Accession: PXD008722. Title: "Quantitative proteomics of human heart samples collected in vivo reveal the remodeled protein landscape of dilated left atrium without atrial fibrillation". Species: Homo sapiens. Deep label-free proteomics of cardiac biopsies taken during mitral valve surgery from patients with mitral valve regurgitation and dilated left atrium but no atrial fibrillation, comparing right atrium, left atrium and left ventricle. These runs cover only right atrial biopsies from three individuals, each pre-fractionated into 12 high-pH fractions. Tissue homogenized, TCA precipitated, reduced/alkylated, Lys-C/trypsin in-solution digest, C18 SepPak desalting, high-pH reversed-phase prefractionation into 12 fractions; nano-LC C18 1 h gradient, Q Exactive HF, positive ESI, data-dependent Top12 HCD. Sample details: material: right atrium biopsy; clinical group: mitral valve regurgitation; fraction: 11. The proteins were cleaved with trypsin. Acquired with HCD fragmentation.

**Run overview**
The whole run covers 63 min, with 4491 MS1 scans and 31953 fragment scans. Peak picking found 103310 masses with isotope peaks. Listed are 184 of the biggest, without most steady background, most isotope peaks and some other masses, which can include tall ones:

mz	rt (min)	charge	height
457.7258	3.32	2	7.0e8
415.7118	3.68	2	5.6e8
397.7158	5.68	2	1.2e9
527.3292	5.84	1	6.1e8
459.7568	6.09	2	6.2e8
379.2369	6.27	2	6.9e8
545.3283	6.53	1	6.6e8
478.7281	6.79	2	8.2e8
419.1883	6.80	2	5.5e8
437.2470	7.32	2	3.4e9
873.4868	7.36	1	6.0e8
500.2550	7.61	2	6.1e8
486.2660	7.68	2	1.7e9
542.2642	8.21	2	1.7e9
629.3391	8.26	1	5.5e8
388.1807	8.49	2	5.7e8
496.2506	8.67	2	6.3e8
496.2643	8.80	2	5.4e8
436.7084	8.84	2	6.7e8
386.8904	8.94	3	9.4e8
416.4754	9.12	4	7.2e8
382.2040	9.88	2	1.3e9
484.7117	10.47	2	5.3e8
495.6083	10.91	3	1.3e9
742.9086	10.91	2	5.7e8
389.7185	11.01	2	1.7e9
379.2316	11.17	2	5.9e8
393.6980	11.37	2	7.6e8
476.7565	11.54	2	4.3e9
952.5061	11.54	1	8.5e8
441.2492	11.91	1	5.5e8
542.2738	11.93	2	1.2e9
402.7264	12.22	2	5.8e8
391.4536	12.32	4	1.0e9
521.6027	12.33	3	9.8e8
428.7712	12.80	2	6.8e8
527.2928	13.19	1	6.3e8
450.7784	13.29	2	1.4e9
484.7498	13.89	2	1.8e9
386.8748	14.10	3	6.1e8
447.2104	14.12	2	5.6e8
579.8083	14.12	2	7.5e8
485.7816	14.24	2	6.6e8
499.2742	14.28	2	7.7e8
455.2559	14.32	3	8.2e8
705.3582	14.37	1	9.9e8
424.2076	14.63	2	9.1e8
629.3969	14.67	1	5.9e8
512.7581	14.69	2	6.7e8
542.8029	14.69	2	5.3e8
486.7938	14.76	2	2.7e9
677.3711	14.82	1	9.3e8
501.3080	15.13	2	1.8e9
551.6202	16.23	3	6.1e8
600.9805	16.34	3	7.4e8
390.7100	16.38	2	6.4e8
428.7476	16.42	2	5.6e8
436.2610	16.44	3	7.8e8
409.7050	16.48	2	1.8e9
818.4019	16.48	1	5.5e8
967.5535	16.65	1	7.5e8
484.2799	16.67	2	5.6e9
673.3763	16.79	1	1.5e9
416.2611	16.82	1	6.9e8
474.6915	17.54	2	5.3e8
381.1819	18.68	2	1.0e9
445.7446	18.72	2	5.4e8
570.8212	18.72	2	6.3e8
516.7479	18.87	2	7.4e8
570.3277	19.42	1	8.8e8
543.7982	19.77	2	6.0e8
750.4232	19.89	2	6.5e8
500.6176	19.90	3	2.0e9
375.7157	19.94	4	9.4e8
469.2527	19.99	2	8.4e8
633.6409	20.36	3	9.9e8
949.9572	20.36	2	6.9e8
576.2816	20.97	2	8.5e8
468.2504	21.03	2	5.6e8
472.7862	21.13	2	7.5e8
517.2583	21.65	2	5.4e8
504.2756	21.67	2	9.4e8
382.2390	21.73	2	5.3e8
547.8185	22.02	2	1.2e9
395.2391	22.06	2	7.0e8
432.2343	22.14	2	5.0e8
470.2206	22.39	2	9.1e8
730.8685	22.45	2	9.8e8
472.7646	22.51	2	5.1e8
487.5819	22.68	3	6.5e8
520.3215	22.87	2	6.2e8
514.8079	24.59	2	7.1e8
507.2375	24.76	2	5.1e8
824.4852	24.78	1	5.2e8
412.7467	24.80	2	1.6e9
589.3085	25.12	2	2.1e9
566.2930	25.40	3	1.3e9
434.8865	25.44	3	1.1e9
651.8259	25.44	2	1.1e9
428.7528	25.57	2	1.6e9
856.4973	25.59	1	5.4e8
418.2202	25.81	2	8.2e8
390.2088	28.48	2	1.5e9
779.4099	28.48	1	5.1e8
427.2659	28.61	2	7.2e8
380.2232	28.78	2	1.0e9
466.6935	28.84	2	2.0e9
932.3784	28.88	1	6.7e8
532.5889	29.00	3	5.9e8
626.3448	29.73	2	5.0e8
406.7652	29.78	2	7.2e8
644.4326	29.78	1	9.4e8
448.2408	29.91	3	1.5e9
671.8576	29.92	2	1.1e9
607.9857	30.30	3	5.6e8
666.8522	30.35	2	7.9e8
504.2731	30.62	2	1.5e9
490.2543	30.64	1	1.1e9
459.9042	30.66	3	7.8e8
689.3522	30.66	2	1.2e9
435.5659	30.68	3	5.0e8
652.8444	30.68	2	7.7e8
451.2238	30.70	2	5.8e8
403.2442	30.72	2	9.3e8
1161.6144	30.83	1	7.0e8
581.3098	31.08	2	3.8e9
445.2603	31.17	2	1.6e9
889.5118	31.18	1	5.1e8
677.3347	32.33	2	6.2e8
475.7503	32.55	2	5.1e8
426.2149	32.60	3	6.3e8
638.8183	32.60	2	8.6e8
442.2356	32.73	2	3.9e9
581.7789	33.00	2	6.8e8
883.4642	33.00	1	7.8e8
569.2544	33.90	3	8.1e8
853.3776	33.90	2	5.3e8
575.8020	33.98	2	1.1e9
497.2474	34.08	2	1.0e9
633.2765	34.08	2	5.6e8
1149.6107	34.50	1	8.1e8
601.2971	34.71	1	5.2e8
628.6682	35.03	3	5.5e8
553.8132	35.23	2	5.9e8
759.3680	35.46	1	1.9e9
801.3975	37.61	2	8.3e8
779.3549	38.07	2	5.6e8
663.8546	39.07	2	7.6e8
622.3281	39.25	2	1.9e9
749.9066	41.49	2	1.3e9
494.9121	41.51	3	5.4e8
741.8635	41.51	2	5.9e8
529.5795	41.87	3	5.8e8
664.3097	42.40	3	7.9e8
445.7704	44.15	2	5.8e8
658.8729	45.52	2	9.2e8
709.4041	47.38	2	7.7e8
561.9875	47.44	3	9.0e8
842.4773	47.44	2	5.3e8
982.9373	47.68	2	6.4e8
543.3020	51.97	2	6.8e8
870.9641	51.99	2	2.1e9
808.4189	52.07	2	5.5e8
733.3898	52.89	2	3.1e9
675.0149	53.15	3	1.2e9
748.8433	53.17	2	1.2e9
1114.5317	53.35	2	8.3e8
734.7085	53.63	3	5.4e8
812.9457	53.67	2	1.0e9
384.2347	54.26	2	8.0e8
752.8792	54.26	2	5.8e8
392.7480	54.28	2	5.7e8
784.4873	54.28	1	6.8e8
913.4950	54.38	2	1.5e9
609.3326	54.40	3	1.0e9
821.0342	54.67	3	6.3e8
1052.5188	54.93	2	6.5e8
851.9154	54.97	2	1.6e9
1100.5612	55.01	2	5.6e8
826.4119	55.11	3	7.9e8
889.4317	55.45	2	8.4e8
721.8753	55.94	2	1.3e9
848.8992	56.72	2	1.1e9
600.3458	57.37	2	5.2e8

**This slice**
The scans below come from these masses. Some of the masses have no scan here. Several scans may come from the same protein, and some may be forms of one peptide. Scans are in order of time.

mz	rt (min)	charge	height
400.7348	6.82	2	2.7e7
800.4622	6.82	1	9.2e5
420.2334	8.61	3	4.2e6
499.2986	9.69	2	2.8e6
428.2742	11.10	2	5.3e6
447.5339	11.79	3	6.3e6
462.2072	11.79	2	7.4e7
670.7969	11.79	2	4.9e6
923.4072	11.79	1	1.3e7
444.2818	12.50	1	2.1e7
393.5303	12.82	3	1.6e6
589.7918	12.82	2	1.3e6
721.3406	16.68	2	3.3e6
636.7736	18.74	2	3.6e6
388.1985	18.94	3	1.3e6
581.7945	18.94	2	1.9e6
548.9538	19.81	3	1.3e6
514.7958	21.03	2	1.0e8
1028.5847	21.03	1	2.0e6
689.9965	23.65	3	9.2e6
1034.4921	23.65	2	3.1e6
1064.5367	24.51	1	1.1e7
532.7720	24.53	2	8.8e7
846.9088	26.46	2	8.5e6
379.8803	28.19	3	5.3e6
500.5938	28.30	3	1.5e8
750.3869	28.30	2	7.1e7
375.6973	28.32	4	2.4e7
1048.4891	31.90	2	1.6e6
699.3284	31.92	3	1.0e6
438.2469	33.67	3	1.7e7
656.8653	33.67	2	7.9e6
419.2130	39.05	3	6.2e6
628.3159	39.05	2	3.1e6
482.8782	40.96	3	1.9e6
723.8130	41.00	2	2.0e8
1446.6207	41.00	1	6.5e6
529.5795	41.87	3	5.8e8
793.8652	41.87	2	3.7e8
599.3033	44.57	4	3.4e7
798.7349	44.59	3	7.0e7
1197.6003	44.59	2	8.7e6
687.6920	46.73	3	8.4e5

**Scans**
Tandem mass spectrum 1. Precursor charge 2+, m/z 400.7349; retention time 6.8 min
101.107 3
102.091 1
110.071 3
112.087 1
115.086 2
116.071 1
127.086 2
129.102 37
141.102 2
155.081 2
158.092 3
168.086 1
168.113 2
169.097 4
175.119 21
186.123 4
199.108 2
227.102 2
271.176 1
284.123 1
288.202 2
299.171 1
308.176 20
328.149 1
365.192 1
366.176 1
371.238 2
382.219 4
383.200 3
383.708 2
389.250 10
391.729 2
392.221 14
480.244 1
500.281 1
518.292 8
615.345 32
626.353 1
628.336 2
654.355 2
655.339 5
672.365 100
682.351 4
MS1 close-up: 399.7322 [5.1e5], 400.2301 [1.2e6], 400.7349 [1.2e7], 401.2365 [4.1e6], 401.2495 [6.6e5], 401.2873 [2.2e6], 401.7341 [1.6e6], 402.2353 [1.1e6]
Matched peaks: 175.119 (y1 +R), 288.202 (y2 +L), 389.250 (y3 +T), 518.292 (y4 +E), 615.345 (y5 +P), 308.176 (y5++), 672.365 (y6 +G), 186.123 (b2 +KG), 626.353 (b6), 158.092 (y1-NH3), 271.176 (y2-NH3), 371.238 (y3-H2O), 500.281 (y4-H2O), 299.171 (y5-H2O++), 654.355 (y6-H2O), 655.339 (y6-NH3), 168.113 (b2-H2O), 169.097 (b2-NH3), 101.107 (a1), 391.729 (parent-H2O++), 392.221 (parent-NH3++), 127.086 (GP-CO internal), 155.081 (GP internal), 199.108 (PE-CO internal), 227.102 (PE internal), 284.123 (GPE internal), 328.149 (PET internal), 112.087 (immonium R-NH3)
Candidate peptides:
* KGPETLR (prob. 99%)

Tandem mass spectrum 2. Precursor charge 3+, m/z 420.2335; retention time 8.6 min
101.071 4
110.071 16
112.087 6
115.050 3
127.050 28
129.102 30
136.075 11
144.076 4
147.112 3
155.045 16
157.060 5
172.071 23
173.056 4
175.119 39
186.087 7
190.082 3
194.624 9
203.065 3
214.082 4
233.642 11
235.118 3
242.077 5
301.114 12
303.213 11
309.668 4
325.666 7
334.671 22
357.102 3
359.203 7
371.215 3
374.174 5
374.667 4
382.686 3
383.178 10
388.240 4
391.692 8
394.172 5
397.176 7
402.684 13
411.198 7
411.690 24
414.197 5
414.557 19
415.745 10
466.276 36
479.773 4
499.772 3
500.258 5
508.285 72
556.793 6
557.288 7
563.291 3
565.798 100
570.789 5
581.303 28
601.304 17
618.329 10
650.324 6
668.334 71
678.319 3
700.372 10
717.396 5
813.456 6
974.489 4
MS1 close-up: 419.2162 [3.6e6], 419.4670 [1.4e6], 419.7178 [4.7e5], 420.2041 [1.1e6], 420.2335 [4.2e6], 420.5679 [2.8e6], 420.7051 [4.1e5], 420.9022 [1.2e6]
Matched peaks: 175.119 (y1 +R), 388.240 (y3 +GR), 194.624 (y3++), 618.329 (y5 +TE), 309.668 (y5++), 717.396 (y6 +V), 359.203 (y6++), 415.745 (y7++ +L), 479.773 (y8++ +Q), 508.285 (y9++ +G), 565.798 (y10++ +D), 371.215 (y3-NH3), 500.258 (y4-NH3), 601.304 (y5-NH3), 700.372 (y6-NH3), 813.456 (y7-NH3), 499.772 (y9-NH3++), 556.793 (y10-H2O++), 557.288 (y10-NH3++), 411.198 (b4-H2O), 414.557 (parent-NH3+++), 173.056 (DG internal), 186.087 (GQ internal), 301.114 (DGQ internal), 414.197 (DGQL internal), 101.071 (immonium Q), 112.087 (immonium R-NH3)
Candidate peptides:
* KDGQLVTEGRR (prob. 99%)

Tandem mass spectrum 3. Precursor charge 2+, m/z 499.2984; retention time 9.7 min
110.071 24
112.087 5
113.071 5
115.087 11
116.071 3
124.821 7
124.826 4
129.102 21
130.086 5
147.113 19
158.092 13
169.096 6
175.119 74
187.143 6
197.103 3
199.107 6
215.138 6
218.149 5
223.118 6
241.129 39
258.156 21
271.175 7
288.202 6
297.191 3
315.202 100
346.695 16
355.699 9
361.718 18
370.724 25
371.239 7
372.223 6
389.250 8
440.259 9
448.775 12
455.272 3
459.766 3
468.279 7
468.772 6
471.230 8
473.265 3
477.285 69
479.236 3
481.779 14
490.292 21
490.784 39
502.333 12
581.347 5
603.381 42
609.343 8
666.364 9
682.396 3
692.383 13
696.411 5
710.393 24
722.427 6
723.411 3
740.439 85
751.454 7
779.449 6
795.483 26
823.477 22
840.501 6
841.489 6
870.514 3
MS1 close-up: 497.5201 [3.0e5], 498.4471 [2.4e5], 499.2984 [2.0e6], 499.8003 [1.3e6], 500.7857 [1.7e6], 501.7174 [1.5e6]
Matched peaks: 175.119 (y1 +R), 288.202 (y2 +I), 389.250 (y3 +T), 502.333 (y4 +L), 603.381 (y5 +T), 740.439 (y6 +H), 370.724 (y6++), 448.775 (y7++ +R), 258.156 (b2 +TR), 609.343 (b5 +HTL), 710.393 (b6 +T), 355.699 (b6++), 823.477 (b7 +I), 158.092 (y1-NH3), 271.175 (y2-NH3), 371.239 (y3-H2O), 372.223 (y3-NH3), 722.427 (y6-H2O), 723.411 (y6-NH3), 361.718 (y6-H2O++), 440.259 (y7-NH3++), 241.129 (b2-NH3), 479.236 (b4-NH3), 692.383 (b6-H2O), 346.695 (b6-H2O++), 581.347 (a5), 682.396 (a6), 795.483 (a7), 490.292 (parent-H2O++), 490.784 (parent-NH3++), 187.143 (TL-CO internal), 215.138 (TL internal), 110.071 (immonium H), 112.087 (immonium R-NH3)
Candidate peptides:
* TRHTLTIR (prob. 99%)

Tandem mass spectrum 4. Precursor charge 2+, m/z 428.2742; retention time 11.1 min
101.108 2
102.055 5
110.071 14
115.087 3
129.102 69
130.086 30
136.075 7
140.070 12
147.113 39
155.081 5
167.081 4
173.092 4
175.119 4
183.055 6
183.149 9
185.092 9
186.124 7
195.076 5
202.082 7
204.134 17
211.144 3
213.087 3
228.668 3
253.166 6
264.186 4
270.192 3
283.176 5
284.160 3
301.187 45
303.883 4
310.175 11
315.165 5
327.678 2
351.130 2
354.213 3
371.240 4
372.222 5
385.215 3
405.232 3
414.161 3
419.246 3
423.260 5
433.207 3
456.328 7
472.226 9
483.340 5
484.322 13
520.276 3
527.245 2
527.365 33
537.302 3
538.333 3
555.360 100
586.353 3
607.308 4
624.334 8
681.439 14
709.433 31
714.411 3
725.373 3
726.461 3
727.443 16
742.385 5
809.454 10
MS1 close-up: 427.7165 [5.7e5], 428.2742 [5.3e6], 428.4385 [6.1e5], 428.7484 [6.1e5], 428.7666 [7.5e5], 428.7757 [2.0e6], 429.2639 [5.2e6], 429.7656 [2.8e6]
Matched peaks: 147.113 (y1 +K), 204.134 (y2 +G), 301.187 (y3 +P), 372.222 (y4 +A), 586.353 (y6 +TI), 270.192 (b2 +IR), 371.240 (b3 +T), 484.322 (b4 +I), 555.360 (b5 +A), 709.433 (b7 +PG), 129.102 (y1-H2O), 130.086 (y1-NH3), 186.124 (y2-H2O), 283.176 (y3-H2O), 284.160 (y3-NH3), 253.166 (b2-NH3), 354.213 (b3-NH3), 538.333 (b5-NH3), 456.328 (a4), 527.365 (a5), 681.439 (a7), 155.081 (PG internal), 101.108 (immonium K)
Candidate peptides:
* IRTIAPGK (prob. 99%)

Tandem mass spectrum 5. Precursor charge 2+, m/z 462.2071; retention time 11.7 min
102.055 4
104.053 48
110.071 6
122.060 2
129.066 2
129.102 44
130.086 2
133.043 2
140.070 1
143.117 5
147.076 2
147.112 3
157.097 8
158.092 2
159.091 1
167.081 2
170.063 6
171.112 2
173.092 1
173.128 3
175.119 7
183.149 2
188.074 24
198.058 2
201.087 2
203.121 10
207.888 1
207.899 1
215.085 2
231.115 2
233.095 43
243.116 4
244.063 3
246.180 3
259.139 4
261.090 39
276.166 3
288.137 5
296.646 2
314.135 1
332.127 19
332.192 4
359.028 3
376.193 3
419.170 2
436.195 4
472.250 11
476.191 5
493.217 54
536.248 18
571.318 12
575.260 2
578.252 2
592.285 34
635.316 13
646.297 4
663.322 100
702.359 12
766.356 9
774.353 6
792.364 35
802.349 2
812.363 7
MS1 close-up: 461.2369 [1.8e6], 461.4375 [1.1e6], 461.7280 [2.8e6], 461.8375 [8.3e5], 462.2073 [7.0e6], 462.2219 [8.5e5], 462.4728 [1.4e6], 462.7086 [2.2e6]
Matched peaks: 175.119 (y1 +R), 276.166 (y2 +T), 436.195 (y3 +C[+57.0215]), 493.217 (y4 +G), 592.285 (y5 +V), 296.646 (y5++), 663.322 (y6 +A), 792.364 (y7 +E), 261.090 (b2 +ME), 332.127 (b3 +A), 158.092 (y1-NH3), 259.139 (y2-NH3), 419.170 (y3-NH3), 476.191 (y4-NH3), 575.260 (y5-NH3), 646.297 (y6-NH3), 774.353 (y7-H2O), 233.095 (a2), 129.102 (VG-CO internal), 143.117 (AV-CO internal), 157.097 (VG internal), 171.112 (AV internal), 173.092 (EA-CO internal), 201.087 (EA internal), 102.055 (immonium E), 104.053 (immonium M), 133.043 (immonium C(cam))
Candidate peptides:
* MEAVGC[+57.0215]TR (prob. 99%)

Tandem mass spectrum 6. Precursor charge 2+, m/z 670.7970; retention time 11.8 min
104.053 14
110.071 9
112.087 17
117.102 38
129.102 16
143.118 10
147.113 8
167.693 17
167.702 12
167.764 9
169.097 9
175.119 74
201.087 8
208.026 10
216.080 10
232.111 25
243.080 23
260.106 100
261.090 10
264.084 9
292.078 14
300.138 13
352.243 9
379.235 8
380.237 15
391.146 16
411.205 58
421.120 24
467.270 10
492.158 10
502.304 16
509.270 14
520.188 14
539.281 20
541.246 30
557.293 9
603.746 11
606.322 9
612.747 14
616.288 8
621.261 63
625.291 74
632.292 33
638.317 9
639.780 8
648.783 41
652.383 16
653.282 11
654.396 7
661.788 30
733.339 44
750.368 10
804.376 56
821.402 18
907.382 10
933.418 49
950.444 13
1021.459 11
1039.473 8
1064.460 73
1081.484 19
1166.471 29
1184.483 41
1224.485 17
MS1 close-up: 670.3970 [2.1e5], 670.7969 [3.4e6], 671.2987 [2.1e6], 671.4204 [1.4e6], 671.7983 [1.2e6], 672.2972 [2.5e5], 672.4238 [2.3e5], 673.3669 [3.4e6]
Matched peaks: 175.119 (y1 +R), 750.368 (y6), 821.402 (y7 +A), 411.205 (y7++), 950.444 (y8 +E), 1081.484 (y9 +M), 541.246 (y9++), 621.261 (y10++ +C[+57.0215]), 260.106 (b2 +VC[+57.0215]), 391.146 (b3 +M), 520.188 (b4 +E), 1166.471 (b10), 632.292 (y5-NH3), 733.339 (y6-NH3), 804.376 (y7-NH3), 933.418 (y8-NH3), 1064.460 (y9-NH3), 1224.485 (y10-NH3), 612.747 (y10-NH3++), 232.111 (a2), 661.788 (parent-H2O++), 201.087 (EA internal), 243.080 (ME-H2O internal), 261.090 (ME internal), 264.084 (C[+57.0215]M-CO internal), 292.078 (C[+57.0215]M internal), 421.120 (C[+57.0215]ME internal), 492.158 (C[+57.0215]MEA internal), 104.053 (immonium M), 112.087 (immonium R-NH3)
Candidate peptides:
* VC[+57.0215]MEATGC[+57.0215]TRR (prob. 99%)

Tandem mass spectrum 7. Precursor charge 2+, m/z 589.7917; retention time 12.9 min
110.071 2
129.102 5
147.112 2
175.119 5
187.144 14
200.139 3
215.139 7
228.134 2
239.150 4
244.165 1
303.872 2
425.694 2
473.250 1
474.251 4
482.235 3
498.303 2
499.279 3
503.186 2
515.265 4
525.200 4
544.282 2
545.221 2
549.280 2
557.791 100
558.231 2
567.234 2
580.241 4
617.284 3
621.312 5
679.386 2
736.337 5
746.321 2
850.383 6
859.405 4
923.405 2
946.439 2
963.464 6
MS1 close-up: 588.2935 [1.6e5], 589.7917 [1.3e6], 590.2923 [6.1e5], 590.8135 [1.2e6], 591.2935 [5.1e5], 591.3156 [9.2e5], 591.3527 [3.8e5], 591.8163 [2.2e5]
Matched peaks: 175.119 (y1 +R), 923.405 (y8), 498.303 (b4), 617.284 (y6-CH4SO), 746.321 (y7-CH4SO), 859.405 (y8-CH4SO), 239.150 (b2-NH3), 679.386 (b7-H2O), 557.791 (parent-CH4SO++)
Candidate peptides:
* VRIEAAGC[+57.0215]M[+15.9949]R (prob. 90%)

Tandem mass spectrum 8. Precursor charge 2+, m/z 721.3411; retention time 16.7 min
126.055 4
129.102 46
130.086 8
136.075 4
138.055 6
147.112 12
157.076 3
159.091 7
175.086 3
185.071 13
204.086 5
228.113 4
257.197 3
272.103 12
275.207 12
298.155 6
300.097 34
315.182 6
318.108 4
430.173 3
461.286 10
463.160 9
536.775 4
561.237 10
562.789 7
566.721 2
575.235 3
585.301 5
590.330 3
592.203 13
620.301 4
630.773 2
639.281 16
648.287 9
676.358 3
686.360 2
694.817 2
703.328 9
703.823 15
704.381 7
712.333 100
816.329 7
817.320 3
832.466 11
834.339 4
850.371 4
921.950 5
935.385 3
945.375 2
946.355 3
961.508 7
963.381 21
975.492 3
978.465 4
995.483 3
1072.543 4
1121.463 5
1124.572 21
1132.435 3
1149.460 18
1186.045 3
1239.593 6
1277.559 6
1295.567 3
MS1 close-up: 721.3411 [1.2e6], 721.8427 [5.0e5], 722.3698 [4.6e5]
Matched peaks: 147.112 (y1 +K), 275.207 (y2 +K), 461.286 (y3 +W), 590.330 (y4 +E), 832.466 (y6 +KN), 961.508 (y7 +E), 1124.572 (y8 +Y), 562.789 (y8++), 1239.593 (y9 +D), 620.301 (y9++), 318.108 (b2 +W[+15.9949]D), 1295.567 (b9), 648.287 (b9++), 129.102 (y1-H2O), 130.086 (y1-NH3), 257.197 (y2-H2O), 686.360 (y5-H2O), 300.097 (b2-H2O), 463.160 (b3-H2O), 592.203 (b4-H2O), 834.339 (b6-H2O), 963.381 (b7-H2O), 1149.460 (b8-H2O), 575.235 (b8-H2O++), 1277.559 (b9-H2O), 639.281 (b9-H2O++), 175.086 (a1), 712.333 (parent-H2O++), 315.182 (WK internal), 430.173 (NEW internal), 136.075 (immonium Y), 159.091 (immonium W)
Candidate peptides:
* W[+15.9949]DYEKNEWKK (prob. 90%)

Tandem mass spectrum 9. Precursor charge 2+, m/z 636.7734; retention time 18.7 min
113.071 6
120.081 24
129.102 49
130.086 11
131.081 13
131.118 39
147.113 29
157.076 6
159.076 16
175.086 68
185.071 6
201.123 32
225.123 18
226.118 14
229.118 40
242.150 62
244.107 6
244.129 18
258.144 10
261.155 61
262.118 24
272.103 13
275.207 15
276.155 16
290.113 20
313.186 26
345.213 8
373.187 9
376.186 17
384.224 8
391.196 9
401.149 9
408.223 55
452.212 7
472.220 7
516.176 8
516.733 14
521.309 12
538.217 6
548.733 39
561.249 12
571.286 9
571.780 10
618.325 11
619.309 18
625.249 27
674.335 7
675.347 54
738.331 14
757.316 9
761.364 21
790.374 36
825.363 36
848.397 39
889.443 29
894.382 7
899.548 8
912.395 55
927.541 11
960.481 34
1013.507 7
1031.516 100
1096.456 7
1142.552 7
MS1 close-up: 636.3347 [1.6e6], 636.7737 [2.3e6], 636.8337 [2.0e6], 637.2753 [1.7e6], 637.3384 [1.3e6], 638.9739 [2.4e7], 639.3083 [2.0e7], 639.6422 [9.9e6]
Matched peaks: 147.113 (y1 +K), 276.155 (y2 +E), 538.217 (y4 +M[+15.9949]D), 625.249 (y5 +S), 738.331 (y6 +L), 825.363 (y7 +S), 912.395 (y8 +S), 159.076 (b2 +AS), 129.102 (y1-H2O), 130.086 (y1-NH3), 258.144 (y2-H2O), 561.249 (y5-CH4SO), 674.335 (y6-CH4SO), 761.364 (y7-CH4SO), 848.397 (y8-CH4SO), 894.382 (y8-H2O), 1096.456 (y9-H2O), 548.733 (y9-H2O++), 131.081 (a2)
Candidate peptides:
* ASW[+15.9949]SSLSM[+15.9949]DEK (prob. 90%)

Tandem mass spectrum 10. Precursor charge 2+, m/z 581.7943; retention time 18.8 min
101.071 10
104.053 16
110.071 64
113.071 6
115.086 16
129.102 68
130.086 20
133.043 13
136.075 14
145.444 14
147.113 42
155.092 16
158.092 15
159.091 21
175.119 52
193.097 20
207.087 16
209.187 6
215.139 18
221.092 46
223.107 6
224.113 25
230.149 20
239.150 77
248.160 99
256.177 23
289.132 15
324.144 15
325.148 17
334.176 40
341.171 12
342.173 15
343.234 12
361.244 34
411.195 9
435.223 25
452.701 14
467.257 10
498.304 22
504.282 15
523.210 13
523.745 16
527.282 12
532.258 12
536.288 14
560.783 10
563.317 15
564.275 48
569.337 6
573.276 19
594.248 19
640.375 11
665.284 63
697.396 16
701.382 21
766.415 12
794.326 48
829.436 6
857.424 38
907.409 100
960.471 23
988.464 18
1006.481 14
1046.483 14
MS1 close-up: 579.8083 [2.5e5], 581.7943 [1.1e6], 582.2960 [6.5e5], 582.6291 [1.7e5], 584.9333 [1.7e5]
Against scan 7, the neutral mass is about 15.99 Da lighter. The peaks in common include scan 7's b4 and y1. Moved by the same mass: scan 7's y8 to 907.409.
Matched peaks: 175.119 (y1 +R), 523.210 (y4 +GC[+57.0215]M), 594.248 (y5 +A), 665.284 (y6 +A), 794.326 (y7 +E), 907.409 (y8 +I), 532.258 (y9++ +R), 256.177 (b2 +VR), 498.304 (b4 +IE), 569.337 (b5 +A), 640.375 (b6 +A), 697.396 (b7 +G), 857.424 (b8 +C[+57.0215]), 988.464 (b9 +M), 158.092 (y1-NH3), 289.132 (y2-NH3), 1046.483 (y9-NH3), 523.745 (y9-NH3++), 239.150 (b2-NH3), 829.436 (a8), 960.471 (a9), 573.276 (parent-NH3++), 104.053 (immonium M), 133.043 (immonium C(cam))
Candidate peptides:
* VRIEAAGC[+57.0215]MR (prob. 99%)

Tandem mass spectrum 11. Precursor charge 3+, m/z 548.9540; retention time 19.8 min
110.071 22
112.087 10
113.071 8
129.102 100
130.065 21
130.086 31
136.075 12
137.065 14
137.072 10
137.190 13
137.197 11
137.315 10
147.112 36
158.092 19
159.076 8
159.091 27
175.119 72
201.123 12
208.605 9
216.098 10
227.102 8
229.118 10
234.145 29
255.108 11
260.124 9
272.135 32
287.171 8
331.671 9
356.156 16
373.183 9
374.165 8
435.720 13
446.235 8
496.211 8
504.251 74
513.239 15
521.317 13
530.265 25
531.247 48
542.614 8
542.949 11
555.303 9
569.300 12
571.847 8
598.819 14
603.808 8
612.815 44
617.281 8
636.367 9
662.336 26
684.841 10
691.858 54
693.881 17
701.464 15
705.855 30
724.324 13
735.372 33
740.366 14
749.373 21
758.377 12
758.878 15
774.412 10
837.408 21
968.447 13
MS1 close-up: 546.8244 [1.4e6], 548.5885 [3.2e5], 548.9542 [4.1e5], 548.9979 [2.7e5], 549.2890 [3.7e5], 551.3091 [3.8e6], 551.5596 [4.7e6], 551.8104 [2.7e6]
Matched peaks: 147.112 (y1 +K), 234.145 (y2 +S), 774.412 (y7), 208.605 (b3++ +C[+57.0215]RV), 617.281 (b6 +GGS), 435.720 (b8++ +PR), 569.300 (b11++ +PAV), 612.815 (b12++ +S), 705.855 (b13++ +W), 749.373 (b14++ +S), 129.102 (y1-H2O), 130.086 (y1-NH3), 603.808 (b12-H2O++), 740.366 (b14-H2O++), 542.614 (parent-H2O+++), 521.317 (PRPAV internal), 112.087 (immonium R-NH3), 159.091 (immonium W), 542.949 (parent-H2O+++ 13C)
Candidate peptides:
* C[+57.0215]RVGGSPRPAVSWSK selected as M+1 (prob. 99%)

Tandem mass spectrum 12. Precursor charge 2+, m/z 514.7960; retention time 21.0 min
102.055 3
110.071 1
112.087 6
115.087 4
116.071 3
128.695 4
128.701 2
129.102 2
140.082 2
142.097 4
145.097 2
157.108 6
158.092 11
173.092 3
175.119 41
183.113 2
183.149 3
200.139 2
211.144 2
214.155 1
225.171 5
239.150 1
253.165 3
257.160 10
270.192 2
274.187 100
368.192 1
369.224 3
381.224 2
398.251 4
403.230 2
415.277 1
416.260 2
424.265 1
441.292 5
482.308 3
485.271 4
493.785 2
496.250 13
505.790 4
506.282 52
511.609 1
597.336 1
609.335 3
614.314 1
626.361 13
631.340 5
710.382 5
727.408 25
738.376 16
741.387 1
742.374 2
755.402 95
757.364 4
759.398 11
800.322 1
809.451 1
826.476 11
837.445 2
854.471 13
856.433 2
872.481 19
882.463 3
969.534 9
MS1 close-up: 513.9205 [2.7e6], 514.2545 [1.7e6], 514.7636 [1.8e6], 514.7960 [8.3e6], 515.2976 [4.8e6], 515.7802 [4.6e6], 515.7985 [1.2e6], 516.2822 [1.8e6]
Matched peaks: 175.119 (y1 +R), 274.187 (y2 +V), 403.230 (y3 +E), 631.340 (y5 +DL), 759.398 (y6 +Q), 872.481 (y7 +L), 270.192 (b2 +RL), 398.251 (b3 +Q), 626.361 (b5 +DL), 755.402 (b6 +E), 854.471 (b7 +V), 157.108 (y1-H2O), 158.092 (y1-NH3), 257.160 (y2-NH3), 614.314 (y5-NH3), 741.387 (y6-H2O), 742.374 (y6-NH3), 253.165 (b2-NH3), 381.224 (b3-NH3), 496.250 (b4-NH3), 609.335 (b5-NH3), 738.376 (b6-NH3), 837.445 (b7-NH3), 727.408 (a6), 826.476 (a7), 505.790 (parent-H2O++), 506.282 (parent-NH3++), 102.055 (immonium E), 112.087 (immonium R-NH3)
Candidate peptides:
* RLQDLEVR (prob. 99%)

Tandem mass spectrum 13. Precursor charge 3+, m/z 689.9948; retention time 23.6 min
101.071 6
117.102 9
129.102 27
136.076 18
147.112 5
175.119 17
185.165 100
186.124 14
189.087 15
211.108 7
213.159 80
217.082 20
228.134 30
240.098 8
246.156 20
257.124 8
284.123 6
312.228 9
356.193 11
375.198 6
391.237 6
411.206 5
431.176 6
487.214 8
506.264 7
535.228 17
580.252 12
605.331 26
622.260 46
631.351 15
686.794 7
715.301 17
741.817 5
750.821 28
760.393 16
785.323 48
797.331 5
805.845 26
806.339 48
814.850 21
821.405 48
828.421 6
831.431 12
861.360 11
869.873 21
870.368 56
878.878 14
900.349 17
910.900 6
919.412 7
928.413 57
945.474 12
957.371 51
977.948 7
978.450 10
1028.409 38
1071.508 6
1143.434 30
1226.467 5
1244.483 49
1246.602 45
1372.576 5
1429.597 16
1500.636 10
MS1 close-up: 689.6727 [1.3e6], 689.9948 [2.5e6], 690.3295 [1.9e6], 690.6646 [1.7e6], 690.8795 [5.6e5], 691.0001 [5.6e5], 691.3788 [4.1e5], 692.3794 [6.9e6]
Matched peaks: 175.119 (y1 +R), 246.156 (y2 +A), 375.198 (y3 +E), 535.228 (y4 +C[+57.0215]), 622.260 (y5 +S), 785.323 (y6 +Y), 900.349 (y7 +D), 957.371 (y8 +G), 1028.409 (y9 +A), 1143.434 (y10 +D), 1244.483 (y11 +T), 1372.576 (y12 +K), 686.794 (y12++), 1429.597 (y13 +G), 715.301 (y13++), 1500.636 (y14 +A), 750.821 (y14++), 814.850 (y15++ +Q), 878.878 (y16++ +Q), 928.413 (y17++ +V), 977.948 (y18++ +V), 213.159 (b2 +LV), 312.228 (b3 +V), 1226.467 (y11-H2O), 741.817 (y14-H2O++), 805.845 (y15-H2O++), 806.339 (y15-NH3++), 869.873 (y16-H2O++), 870.368 (y16-NH3++), 919.412 (y17-H2O++), 185.165 (a2), 186.124 (GK internal), 189.087 (TD-CO internal), 217.082 (TD internal), 228.134 (VQ internal), 257.124 (QQ internal), 356.193 (VQQ internal), 101.071 (immonium Q), 136.076 (immonium Y), 978.450 (y18++ 13C)
Candidate peptides:
* LVVQQAGKTDAGDYSC[+57.0215]EAR (prob. 99%)

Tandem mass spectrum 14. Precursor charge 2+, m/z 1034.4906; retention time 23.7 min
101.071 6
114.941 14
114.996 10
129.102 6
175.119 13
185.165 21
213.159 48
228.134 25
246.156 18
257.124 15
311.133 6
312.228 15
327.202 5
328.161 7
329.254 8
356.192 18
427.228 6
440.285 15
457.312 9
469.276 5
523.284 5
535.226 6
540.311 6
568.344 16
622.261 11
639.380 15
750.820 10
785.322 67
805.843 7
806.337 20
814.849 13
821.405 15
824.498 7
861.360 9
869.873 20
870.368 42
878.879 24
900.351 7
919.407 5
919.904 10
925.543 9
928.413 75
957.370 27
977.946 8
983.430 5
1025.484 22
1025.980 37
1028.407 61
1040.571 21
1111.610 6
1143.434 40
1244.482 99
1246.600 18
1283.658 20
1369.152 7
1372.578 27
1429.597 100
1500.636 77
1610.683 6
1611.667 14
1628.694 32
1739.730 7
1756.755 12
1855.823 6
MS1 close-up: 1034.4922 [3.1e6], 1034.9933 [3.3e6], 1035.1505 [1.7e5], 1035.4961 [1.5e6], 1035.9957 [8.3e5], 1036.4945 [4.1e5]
Same neutral mass as scan 13, in a different charge state and at about the same time. The peaks in common include scan 13's y12, y13, y14, y14++, y15++, y16++, y17++ and y18++.
Matched peaks: 175.119 (y1 +R), 246.156 (y2 +A), 535.226 (y4 +C[+57.0215]E), 622.261 (y5 +S), 785.322 (y6 +Y), 900.351 (y7 +D), 957.370 (y8 +G), 1028.407 (y9 +A), 1143.434 (y10 +D), 1244.482 (y11 +T), 1372.578 (y12 +K), 1429.597 (y13 +G), 1500.636 (y14 +A), 750.820 (y14++), 1628.694 (y15 +Q), 814.849 (y15++), 1756.755 (y16 +Q), 878.879 (y16++), 1855.823 (y17 +V), 928.413 (y17++), 977.946 (y18++ +V), 213.159 (b2 +LV), 312.228 (b3 +V), 440.285 (b4 +Q), 568.344 (b5 +Q), 639.380 (b6 +A), 824.498 (b8 +GK), 925.543 (b9 +T), 1040.571 (b10 +D), 1111.610 (b11 +A), 1283.658 (b13 +GD), 1610.683 (y15-H2O), 1611.667 (y15-NH3), 805.843 (y15-H2O++), 806.337 (y15-NH3++), 1739.730 (y16-NH3), 869.873 (y16-H2O++), 870.368 (y16-NH3++), 919.407 (y17-H2O++), 919.904 (y17-NH3++), 185.165 (a2), 1025.484 (parent-H2O++), 1025.980 (parent-NH3++), 228.134 (VQ internal), 257.124 (QQ internal), 327.202 (VVQ internal), 328.161 (QQA internal), 356.192 (VQQ internal), 427.228 (VQQA internal), 101.071 (immonium Q)
Candidate peptides:
* LVVQQAGKTDAGDYSC[+57.0215]EAR (prob. 99%)

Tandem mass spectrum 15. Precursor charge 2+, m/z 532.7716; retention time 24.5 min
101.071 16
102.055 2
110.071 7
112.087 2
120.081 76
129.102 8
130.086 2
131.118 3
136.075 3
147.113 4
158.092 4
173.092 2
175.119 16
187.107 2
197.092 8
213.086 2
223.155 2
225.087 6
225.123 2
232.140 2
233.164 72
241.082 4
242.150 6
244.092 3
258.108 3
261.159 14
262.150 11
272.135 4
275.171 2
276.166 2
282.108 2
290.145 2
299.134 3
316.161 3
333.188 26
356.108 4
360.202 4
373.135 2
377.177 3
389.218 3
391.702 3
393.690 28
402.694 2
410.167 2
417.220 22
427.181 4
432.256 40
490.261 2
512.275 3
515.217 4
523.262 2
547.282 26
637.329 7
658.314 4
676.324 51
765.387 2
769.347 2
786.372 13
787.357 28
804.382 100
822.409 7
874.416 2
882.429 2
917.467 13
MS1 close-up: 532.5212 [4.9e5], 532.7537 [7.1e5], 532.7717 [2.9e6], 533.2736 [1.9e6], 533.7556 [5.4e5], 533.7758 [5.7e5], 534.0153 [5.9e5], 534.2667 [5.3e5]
Matched peaks: 175.119 (y1 +R), 276.166 (y2 +T), 333.188 (y3 +G), 432.256 (y4 +V), 547.282 (y5 +D), 676.324 (y6 +E), 804.382 (y7 +Q), 402.694 (y7++), 917.467 (y8 +L), 261.159 (b2 +FL), 389.218 (b3 +Q), 158.092 (y1-NH3), 316.161 (y3-NH3), 658.314 (y6-H2O), 786.372 (y7-H2O), 787.357 (y7-NH3), 393.690 (y7-H2O++), 233.164 (a2), 242.150 (LQ internal), 258.108 (QE internal), 373.135 (QED internal), 101.071 (immonium Q), 102.055 (immonium E), 112.087 (immonium R-NH3), 120.081 (immonium F)
Candidate peptides:
* FLQEDVGTR (prob. 99%)

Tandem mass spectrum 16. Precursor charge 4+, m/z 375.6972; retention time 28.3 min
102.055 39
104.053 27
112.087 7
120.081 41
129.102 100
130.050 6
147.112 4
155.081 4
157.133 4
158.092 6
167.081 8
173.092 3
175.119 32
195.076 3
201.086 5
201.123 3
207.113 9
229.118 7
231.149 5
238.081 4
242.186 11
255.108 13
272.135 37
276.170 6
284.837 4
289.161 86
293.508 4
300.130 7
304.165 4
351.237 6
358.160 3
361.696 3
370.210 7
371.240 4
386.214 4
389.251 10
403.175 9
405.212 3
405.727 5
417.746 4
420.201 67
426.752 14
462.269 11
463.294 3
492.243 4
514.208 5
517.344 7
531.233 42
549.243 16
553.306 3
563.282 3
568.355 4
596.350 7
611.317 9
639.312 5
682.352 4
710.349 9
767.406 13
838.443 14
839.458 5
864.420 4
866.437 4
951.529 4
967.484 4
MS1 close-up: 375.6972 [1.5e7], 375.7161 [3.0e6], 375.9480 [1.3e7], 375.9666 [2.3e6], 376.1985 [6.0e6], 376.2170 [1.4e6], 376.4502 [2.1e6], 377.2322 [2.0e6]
Matched peaks: 175.119 (y1 +R), 289.161 (y2 +N), 420.201 (y3 +M), 549.243 (y4 +E), 242.186 (b2 +IK), 389.251 (b3 +F), 517.344 (b4 +K), 951.529 (b8), 158.092 (y1-NH3), 272.135 (y2-NH3), 403.175 (y3-NH3), 531.233 (y4-H2O), 371.240 (b3-H2O), 173.092 (AE-CO internal), 201.086 (AE internal), 276.170 (KF internal), 405.212 (FKE internal), 492.243 (FKES internal), 102.055 (immonium E), 104.053 (immonium M), 112.087 (immonium R-NH3), 120.081 (immonium F)
Candidate peptides:
* IKFKESFAEMNR (prob. 98%)

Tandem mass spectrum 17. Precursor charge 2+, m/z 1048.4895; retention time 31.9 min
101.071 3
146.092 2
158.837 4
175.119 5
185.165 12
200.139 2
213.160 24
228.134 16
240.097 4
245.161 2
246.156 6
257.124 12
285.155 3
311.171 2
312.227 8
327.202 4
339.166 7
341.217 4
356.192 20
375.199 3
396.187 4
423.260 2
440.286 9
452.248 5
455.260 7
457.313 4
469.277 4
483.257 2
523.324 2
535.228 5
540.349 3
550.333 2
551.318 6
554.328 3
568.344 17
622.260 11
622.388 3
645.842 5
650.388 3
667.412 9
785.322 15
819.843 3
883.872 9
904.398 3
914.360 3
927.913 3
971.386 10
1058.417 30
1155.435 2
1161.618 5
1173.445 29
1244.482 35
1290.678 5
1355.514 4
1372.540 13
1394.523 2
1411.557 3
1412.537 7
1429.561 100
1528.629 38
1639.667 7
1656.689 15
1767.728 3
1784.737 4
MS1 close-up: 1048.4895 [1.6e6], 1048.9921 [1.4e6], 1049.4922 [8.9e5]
Matched peaks: 175.119 (y1 +R), 246.156 (y2 +A), 375.199 (y3 +E), 535.228 (y4 +C[+57.0215]), 622.260 (y5 +S), 785.322 (y6 +Y), 914.360 (y7 +E), 971.386 (y8 +G), 1058.417 (y9 +S), 1173.445 (y10 +D), 1244.482 (y11 +A), 1372.540 (y12 +Q), 1429.561 (y13 +G), 1528.629 (y14 +V), 1656.689 (y15 +Q), 1784.737 (y16 +Q), 213.160 (b2 +LV), 312.227 (b3 +V), 440.286 (b4 +Q), 568.344 (b5 +Q), 667.412 (b6 +V), 1155.435 (y10-H2O), 1355.514 (y12-NH3), 1411.557 (y13-H2O), 1412.537 (y13-NH3), 1639.667 (y15-NH3), 819.843 (y15-H2O++), 1767.728 (y16-NH3), 883.872 (y16-H2O++), 423.260 (b4-NH3), 550.333 (b5-H2O), 551.318 (b5-NH3), 650.388 (b6-NH3), 185.165 (a2), 540.349 (a5), 200.139 (VQ-CO internal), 228.134 (VQ internal), 257.124 (QQ internal), 285.155 (QVG internal), 327.202 (VVQ internal), 356.192 (VQQ internal), 455.260 (VVQQ internal), 101.071 (immonium Q)
Candidate peptides:
* LVVQQVGQADSGEYSC[+57.0215]EAR (prob. 99%)

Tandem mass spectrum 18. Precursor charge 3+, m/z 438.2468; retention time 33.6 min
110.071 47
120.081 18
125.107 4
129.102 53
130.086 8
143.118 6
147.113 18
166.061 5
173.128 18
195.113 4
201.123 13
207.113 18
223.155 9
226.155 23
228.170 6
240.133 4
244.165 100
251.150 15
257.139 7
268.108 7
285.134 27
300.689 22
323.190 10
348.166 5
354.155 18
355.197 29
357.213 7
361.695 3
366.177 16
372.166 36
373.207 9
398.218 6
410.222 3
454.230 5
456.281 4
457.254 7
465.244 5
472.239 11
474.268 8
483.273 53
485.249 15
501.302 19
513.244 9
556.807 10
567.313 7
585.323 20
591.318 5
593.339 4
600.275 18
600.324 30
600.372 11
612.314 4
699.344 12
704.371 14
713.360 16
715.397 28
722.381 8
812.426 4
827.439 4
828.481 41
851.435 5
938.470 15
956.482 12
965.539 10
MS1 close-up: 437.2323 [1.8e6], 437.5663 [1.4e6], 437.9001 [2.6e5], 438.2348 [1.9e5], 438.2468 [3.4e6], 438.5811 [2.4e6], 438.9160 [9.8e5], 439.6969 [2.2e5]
Matched peaks: 147.113 (y1 +K), 244.165 (y2 +P), 373.207 (y3 +E), 501.302 (y4 +K), 600.372 (y5 +V), 300.689 (y5++), 715.397 (y6 +D), 828.481 (y7 +L), 965.539 (y8 +H), 483.273 (y8++), 556.807 (y9++ +F), 600.324 (y10++ +S), 201.123 (b2 +LS), 485.249 (b4 +FH), 713.360 (b6 +LD), 812.426 (b7 +V), 129.102 (y1-H2O), 130.086 (y1-NH3), 226.155 (y2-H2O), 355.197 (y3-H2O), 474.268 (y8-H2O++), 591.318 (y10-H2O++), 173.128 (a2), 457.254 (a4), 223.155 (HL-CO internal), 228.170 (VK internal), 251.150 (HL internal), 257.139 (FH-CO internal), 285.134 (FH internal), 354.155 (SFH-H2O internal), 357.213 (VKE internal), 366.177 (HLD internal), 372.166 (SFH internal), 398.218 (FHL internal), 456.281 (LDVK internal), 465.244 (HLDV internal), 472.239 (DVKE internal), 513.244 (FHLD internal), 110.071 (immonium H), 120.081 (immonium F)
Candidate peptides:
* LSFHLDVKEPK (prob. 99%)

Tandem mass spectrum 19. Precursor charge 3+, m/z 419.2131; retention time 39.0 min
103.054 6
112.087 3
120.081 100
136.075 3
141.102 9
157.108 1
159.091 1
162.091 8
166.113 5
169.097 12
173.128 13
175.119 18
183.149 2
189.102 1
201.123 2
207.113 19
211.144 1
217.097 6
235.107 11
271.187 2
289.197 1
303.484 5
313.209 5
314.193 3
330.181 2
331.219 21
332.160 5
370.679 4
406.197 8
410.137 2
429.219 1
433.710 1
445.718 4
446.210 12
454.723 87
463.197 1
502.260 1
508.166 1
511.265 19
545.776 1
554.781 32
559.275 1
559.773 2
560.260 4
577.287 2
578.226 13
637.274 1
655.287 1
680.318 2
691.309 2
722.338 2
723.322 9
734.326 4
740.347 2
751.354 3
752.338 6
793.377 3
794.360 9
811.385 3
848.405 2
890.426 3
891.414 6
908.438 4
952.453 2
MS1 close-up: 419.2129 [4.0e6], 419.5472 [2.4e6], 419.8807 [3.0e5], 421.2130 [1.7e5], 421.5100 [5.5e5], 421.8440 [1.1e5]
Matched peaks: 175.119 (y1 +R), 331.219 (y2 +R), 166.113 (y2++), 577.287 (y4 +MD), 740.347 (y5 +Y), 370.679 (y5++), 811.385 (y6 +A), 406.197 (y6++), 908.438 (y7 +P), 454.723 (y7++), 303.484 (y7+++), 511.265 (y8++ +L), 554.781 (y9++ +S), 235.107 (b2 +FS), 157.108 (y1-H2O), 313.209 (y2-H2O), 314.193 (y2-NH3), 429.219 (y3-NH3), 559.275 (y4-H2O), 560.260 (y4-NH3), 722.338 (y5-H2O), 723.322 (y5-NH3), 793.377 (y6-H2O), 794.360 (y6-NH3), 890.426 (y7-H2O), 891.414 (y7-NH3), 445.718 (y7-H2O++), 446.210 (y7-NH3++), 502.260 (y8-H2O++), 545.776 (y9-H2O++), 217.097 (b2-H2O), 330.181 (b3-H2O), 207.113 (a2), 141.102 (PA-CO internal), 169.097 (PA internal), 173.128 (SL-CO internal), 183.149 (LP-CO internal), 201.123 (SL internal), 211.144 (LP internal), 332.160 (PAY internal), 410.137 (YMD internal), 463.197 (PAYM internal), 578.226 (PAYMD internal), 734.326 (PAYMDR internal), 112.087 (immonium R-NH3), 120.081 (immonium F), 136.075 (immonium Y)
Candidate peptides:
* FSLPAYMDRR (prob. 99%)

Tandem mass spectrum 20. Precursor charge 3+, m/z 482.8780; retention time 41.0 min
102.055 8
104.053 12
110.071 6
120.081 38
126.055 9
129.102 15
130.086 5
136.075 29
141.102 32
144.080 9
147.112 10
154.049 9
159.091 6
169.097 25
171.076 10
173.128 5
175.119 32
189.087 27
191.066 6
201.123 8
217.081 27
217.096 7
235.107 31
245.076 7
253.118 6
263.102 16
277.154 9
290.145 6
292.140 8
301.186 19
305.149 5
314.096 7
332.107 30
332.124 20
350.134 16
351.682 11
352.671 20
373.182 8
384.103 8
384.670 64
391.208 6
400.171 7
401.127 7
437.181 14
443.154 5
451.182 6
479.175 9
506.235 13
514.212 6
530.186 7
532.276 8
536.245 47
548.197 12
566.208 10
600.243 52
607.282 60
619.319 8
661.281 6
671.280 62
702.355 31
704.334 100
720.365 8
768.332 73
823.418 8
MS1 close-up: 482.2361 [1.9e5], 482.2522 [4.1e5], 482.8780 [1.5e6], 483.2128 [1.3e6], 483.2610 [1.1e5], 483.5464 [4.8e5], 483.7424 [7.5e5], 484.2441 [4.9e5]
Matched peaks: 175.119 (y1 +R), 290.145 (y2 +D), 437.181 (y3 +M[+15.9949]), 600.243 (y4 +Y), 671.280 (y5 +A), 768.332 (y6 +P), 384.670 (y6++), 217.081 (b2 +SE), 332.107 (b3 +D), 479.175 (b4 +F), 566.208 (b5 +S), 373.182 (y3-CH4SO), 536.245 (y4-CH4SO), 607.282 (y5-CH4SO), 704.334 (y6-CH4SO), 352.671 (y6-CH4SO++), 314.096 (b3-H2O), 548.197 (b5-H2O), 661.281 (b6-H2O), 189.087 (a2), 451.182 (a4), 141.102 (PA-CO internal), 169.097 (PA internal), 173.128 (SL-CO internal), 201.123 (SL internal), 217.096 (FS-H2O internal), 235.107 (FS internal), 245.076 (ED internal), 263.102 (DF internal), 332.124 (DFS-H2O internal), 350.134 (DFS internal), 102.055 (immonium E), 104.053 (immonium M), 120.081 (immonium F), 136.075 (immonium Y)
Candidate peptides:
* SEDFSLPAYM[+15.9949]DR (prob. 99%)

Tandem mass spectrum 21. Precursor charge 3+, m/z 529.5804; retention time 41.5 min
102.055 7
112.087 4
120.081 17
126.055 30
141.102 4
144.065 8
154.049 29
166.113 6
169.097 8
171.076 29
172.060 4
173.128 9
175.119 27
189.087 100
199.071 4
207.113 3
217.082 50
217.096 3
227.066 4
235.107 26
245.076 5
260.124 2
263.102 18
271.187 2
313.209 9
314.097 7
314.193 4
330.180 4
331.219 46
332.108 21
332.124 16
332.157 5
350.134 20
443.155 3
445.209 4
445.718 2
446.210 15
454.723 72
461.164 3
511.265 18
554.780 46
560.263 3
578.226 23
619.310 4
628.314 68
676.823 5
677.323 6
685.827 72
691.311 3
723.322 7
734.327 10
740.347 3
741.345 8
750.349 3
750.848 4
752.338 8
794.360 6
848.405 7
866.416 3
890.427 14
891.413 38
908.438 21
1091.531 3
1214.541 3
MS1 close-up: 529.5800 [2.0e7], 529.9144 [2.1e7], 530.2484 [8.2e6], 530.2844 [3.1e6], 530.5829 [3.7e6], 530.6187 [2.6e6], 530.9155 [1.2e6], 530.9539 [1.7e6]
Compared with scan 19, this peptide measures about 331.10 Da heavier. Recurring here: that scan's y1, y2, y2++, y5, y7, y7++, y8++ and y9++.
Matched peaks: 175.119 (y1 +R), 331.219 (y2 +R), 166.113 (y2++), 740.347 (y5 +YMD), 908.438 (y7 +PA), 454.723 (y7++), 511.265 (y8++ +L), 554.780 (y9++ +S), 628.314 (y10++ +F), 685.827 (y11++ +D), 750.349 (y12++ +E), 217.082 (b2 +SE), 332.108 (b3 +D), 313.209 (y2-H2O), 314.193 (y2-NH3), 560.263 (y4-NH3), 723.322 (y5-NH3), 794.360 (y6-NH3), 890.427 (y7-H2O), 891.413 (y7-NH3), 445.718 (y7-H2O++), 446.210 (y7-NH3++), 1091.531 (y9-NH3), 619.310 (y10-H2O++), 676.823 (y11-H2O++), 741.345 (y12-H2O++), 199.071 (b2-H2O), 314.097 (b3-H2O), 461.164 (b4-H2O), 189.087 (a2), 141.102 (PA-CO internal), 169.097 (PA internal), 207.113 (FS-CO internal), 217.096 (FS-H2O internal), 227.066 (ED-H2O internal), 235.107 (FS internal), 245.076 (ED internal), 263.102 (DF internal), 332.124 (DFS-H2O internal), 332.157 (PAY internal), 350.134 (DFS internal), 578.226 (PAYMD internal), 734.327 (PAYMDR internal), 102.055 (immonium E), 112.087 (immonium R-NH3), 120.081 (immonium F), 677.323 (y11-H2O++ 13C), 750.848 (y12++ 13C)
Candidate peptides:
* SEDFSLPAYMDRR (prob. 99%)

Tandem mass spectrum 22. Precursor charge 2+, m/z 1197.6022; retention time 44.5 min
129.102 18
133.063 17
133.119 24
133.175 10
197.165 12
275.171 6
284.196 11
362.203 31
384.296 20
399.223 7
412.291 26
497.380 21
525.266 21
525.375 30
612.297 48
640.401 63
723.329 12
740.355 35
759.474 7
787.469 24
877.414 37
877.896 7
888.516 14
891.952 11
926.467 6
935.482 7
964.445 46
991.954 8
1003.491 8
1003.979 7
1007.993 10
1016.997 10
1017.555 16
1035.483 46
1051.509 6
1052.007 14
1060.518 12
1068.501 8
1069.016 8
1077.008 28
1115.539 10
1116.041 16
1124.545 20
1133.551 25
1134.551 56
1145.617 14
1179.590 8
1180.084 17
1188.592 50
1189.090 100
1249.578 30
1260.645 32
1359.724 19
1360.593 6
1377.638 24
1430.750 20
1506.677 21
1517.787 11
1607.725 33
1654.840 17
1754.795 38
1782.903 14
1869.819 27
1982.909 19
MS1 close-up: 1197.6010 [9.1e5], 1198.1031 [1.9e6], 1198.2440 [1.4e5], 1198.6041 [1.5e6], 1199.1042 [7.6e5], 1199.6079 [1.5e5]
Matched peaks: 275.171 (y2 +QK), 362.203 (y3 +S), 525.266 (y4 +Y), 612.297 (y5 +S), 740.355 (y6 +Q), 877.414 (y7 +H), 964.445 (y8 +S), 1035.483 (y9 +A), 1134.551 (y10 +V), 1249.578 (y11 +D), 1377.638 (y12 +Q), 1506.677 (y13 +E), 1607.725 (y14 +T), 1754.795 (y15 +F), 877.896 (y15++), 1869.819 (y16 +D), 1982.909 (y17 +L), 991.954 (y17++), 1077.008 (y19++ +GI), 1133.551 (y20++ +L), 412.291 (b4), 525.375 (b5 +L), 640.401 (b6 +D), 787.469 (b7 +F), 888.516 (b8 +T), 1017.555 (b9 +E), 1145.617 (b10 +Q), 1260.645 (b11 +D), 1359.724 (b12 +V), 1430.750 (b13 +A), 1517.787 (b14 +S), 1654.840 (b15 +H), 1782.903 (b16 +Q), 891.952 (b16++), 1016.997 (b18++ +SY), 1060.518 (b19++ +S), 1124.545 (b20++ +Q), 129.102 (y1-H2O), 723.329 (y6-NH3), 1068.501 (y19-NH3++), 926.467 (b17-H2O++), 1007.993 (b18-H2O++), 1051.509 (b19-H2O++), 1052.007 (b19-NH3++), 1115.539 (b20-H2O++), 1116.041 (b20-NH3++), 384.296 (a4), 497.380 (a5), 759.474 (a7), 1188.592 (parent-H2O++), 1189.090 (parent-NH3++), 284.196 (LGI internal), 399.223 (GILD internal)
Candidate peptides:
* KLGILDFTEQDVASHQSYSQK (prob. 99%)

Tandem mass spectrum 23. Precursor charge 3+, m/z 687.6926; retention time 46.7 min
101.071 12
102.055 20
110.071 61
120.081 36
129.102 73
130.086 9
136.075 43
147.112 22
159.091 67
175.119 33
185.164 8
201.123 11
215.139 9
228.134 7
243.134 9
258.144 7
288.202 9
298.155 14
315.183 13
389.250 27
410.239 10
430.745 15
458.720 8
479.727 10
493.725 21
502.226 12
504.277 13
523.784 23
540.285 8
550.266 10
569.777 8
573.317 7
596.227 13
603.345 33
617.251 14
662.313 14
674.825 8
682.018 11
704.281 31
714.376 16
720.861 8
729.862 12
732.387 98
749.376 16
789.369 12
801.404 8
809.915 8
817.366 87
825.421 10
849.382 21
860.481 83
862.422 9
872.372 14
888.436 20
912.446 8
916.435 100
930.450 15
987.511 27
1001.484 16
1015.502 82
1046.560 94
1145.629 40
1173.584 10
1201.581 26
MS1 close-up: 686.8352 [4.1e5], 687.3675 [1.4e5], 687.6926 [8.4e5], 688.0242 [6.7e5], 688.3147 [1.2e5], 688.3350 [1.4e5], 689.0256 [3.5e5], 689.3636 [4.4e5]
Matched peaks: 175.119 (y1 +R), 389.250 (y3 +LT), 504.277 (y4 +D), 603.345 (y5 +V), 732.387 (y6 +E), 860.481 (y7 +K), 430.745 (y7++), 1046.560 (y8 +W), 523.784 (y8++), 1145.629 (y9 +V), 573.317 (y9++), 502.226 (b4), 617.251 (b5 +D), 704.281 (b6 +S), 817.366 (b7 +L), 916.435 (b8 +V), 458.720 (b8++), 1015.502 (b9 +V), 1201.581 (b10 +W), 729.862 (b12++ +KE), 714.376 (y6-H2O), 720.861 (b12-H2O++), 789.369 (a7), 888.436 (a8), 987.511 (a9), 1173.584 (a10), 682.018 (parent-NH3+++), 201.123 (SL internal), 215.139 (LT internal), 258.144 (KE internal), 315.183 (WK internal), 102.055 (immonium E), 159.091 (immonium W)
Candidate peptides:
* RTEDDSLVVWKEVDLTR (prob. 99%)

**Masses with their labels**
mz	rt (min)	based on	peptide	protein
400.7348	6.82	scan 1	KGPETLR	a variant or close relative of OBSCN
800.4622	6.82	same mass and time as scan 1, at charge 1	KGPETLR	a variant or close relative of OBSCN
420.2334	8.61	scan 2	KDGQLVTEGRR	OBSCN
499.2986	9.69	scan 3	TRHTLTIR	OBSCN
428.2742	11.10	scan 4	IRTIAPGK	NEK9
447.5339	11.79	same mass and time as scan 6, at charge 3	VC[+57.0215]MEATGC[+57.0215]TRR	OBSCN
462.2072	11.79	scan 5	MEAVGC[+57.0215]TR	OBSCN
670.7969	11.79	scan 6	VC[+57.0215]MEATGC[+57.0215]TRR	OBSCN
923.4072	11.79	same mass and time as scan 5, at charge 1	MEAVGC[+57.0215]TR	OBSCN
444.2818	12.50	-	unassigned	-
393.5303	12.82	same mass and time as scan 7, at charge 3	VRIEAAGC[+57.0215]M[+15.9949]R	OBSCN
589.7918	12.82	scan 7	VRIEAAGC[+57.0215]M[+15.9949]R	OBSCN
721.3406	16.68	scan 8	W[+15.9949]DYEKNEWKK	COX4I1
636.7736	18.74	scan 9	ASW[+15.9949]SSLSM[+15.9949]DEK	COX4I1
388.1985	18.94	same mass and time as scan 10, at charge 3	VRIEAAGC[+57.0215]MR	OBSCN
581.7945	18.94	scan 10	VRIEAAGC[+57.0215]MR	OBSCN
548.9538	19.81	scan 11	C[+57.0215]RVGGSPRPAVSWSK selected as M+1	OBSCN
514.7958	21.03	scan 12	RLQDLEVR	OBSCN
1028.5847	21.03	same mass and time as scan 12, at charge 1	RLQDLEVR	OBSCN
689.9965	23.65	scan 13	LVVQQAGKTDAGDYSC[+57.0215]EAR	OBSCN
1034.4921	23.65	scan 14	LVVQQAGKTDAGDYSC[+57.0215]EAR	OBSCN
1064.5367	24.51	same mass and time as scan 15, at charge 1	FLQEDVGTR	OBSCN
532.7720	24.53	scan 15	FLQEDVGTR	OBSCN
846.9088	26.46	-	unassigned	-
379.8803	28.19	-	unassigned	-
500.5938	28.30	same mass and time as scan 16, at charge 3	IKFKESFAEMNR	COX4I1
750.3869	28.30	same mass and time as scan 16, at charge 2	IKFKESFAEMNR	COX4I1
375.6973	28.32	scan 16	IKFKESFAEMNR	COX4I1
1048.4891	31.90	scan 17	LVVQQVGQADSGEYSC[+57.0215]EAR	a variant or close relative of OBSCN
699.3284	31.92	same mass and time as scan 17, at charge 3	LVVQQVGQADSGEYSC[+57.0215]EAR	a variant or close relative of OBSCN
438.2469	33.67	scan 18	LSFHLDVKEPK	OBSCN
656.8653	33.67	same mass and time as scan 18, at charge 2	LSFHLDVKEPK	OBSCN
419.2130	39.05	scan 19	FSLPAYMDRR	COX4I1
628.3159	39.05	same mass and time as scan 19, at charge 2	FSLPAYMDRR	COX4I1
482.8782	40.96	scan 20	SEDFSLPAYM[+15.9949]DR	COX4I1
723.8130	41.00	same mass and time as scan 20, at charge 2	SEDFSLPAYM[+15.9949]DR	COX4I1
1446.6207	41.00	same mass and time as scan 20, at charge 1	SEDFSLPAYM[+15.9949]DR	COX4I1
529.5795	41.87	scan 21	SEDFSLPAYMDRR	COX4I1
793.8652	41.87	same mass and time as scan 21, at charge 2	SEDFSLPAYMDRR	COX4I1
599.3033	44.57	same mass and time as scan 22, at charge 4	KLGILDFTEQDVASHQSYSQK	CD34
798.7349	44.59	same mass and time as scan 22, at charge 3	KLGILDFTEQDVASHQSYSQK	CD34
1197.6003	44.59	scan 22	KLGILDFTEQDVASHQSYSQK	CD34
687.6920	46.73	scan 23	RTEDDSLVVWKEVDLTR	NEK9

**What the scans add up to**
- Scans 1, 2, 3, 5, 6, 7, 10, 11, 12, 13, 14, 15, 17 and 18: 12 peptides of Obscurin (OBSCN, Q5VST9) or of its close relatives.
- Scans 4 and 23: 2 peptides of Serine/threonine-protein kinase Nek9 (NEK9, Q8TD19). These scans cover residues 71-87 and 599-606 of its 979 residues.
- Scans 8, 9, 16, 19, 20 and 21: 6 peptides of Cytochrome c oxidase subunit 4 isoform 1, mitochondrial (COX4I1, P13073). These scans cover residues 30-42, 68-78, 84-95 and 160-169 of its 169 residues.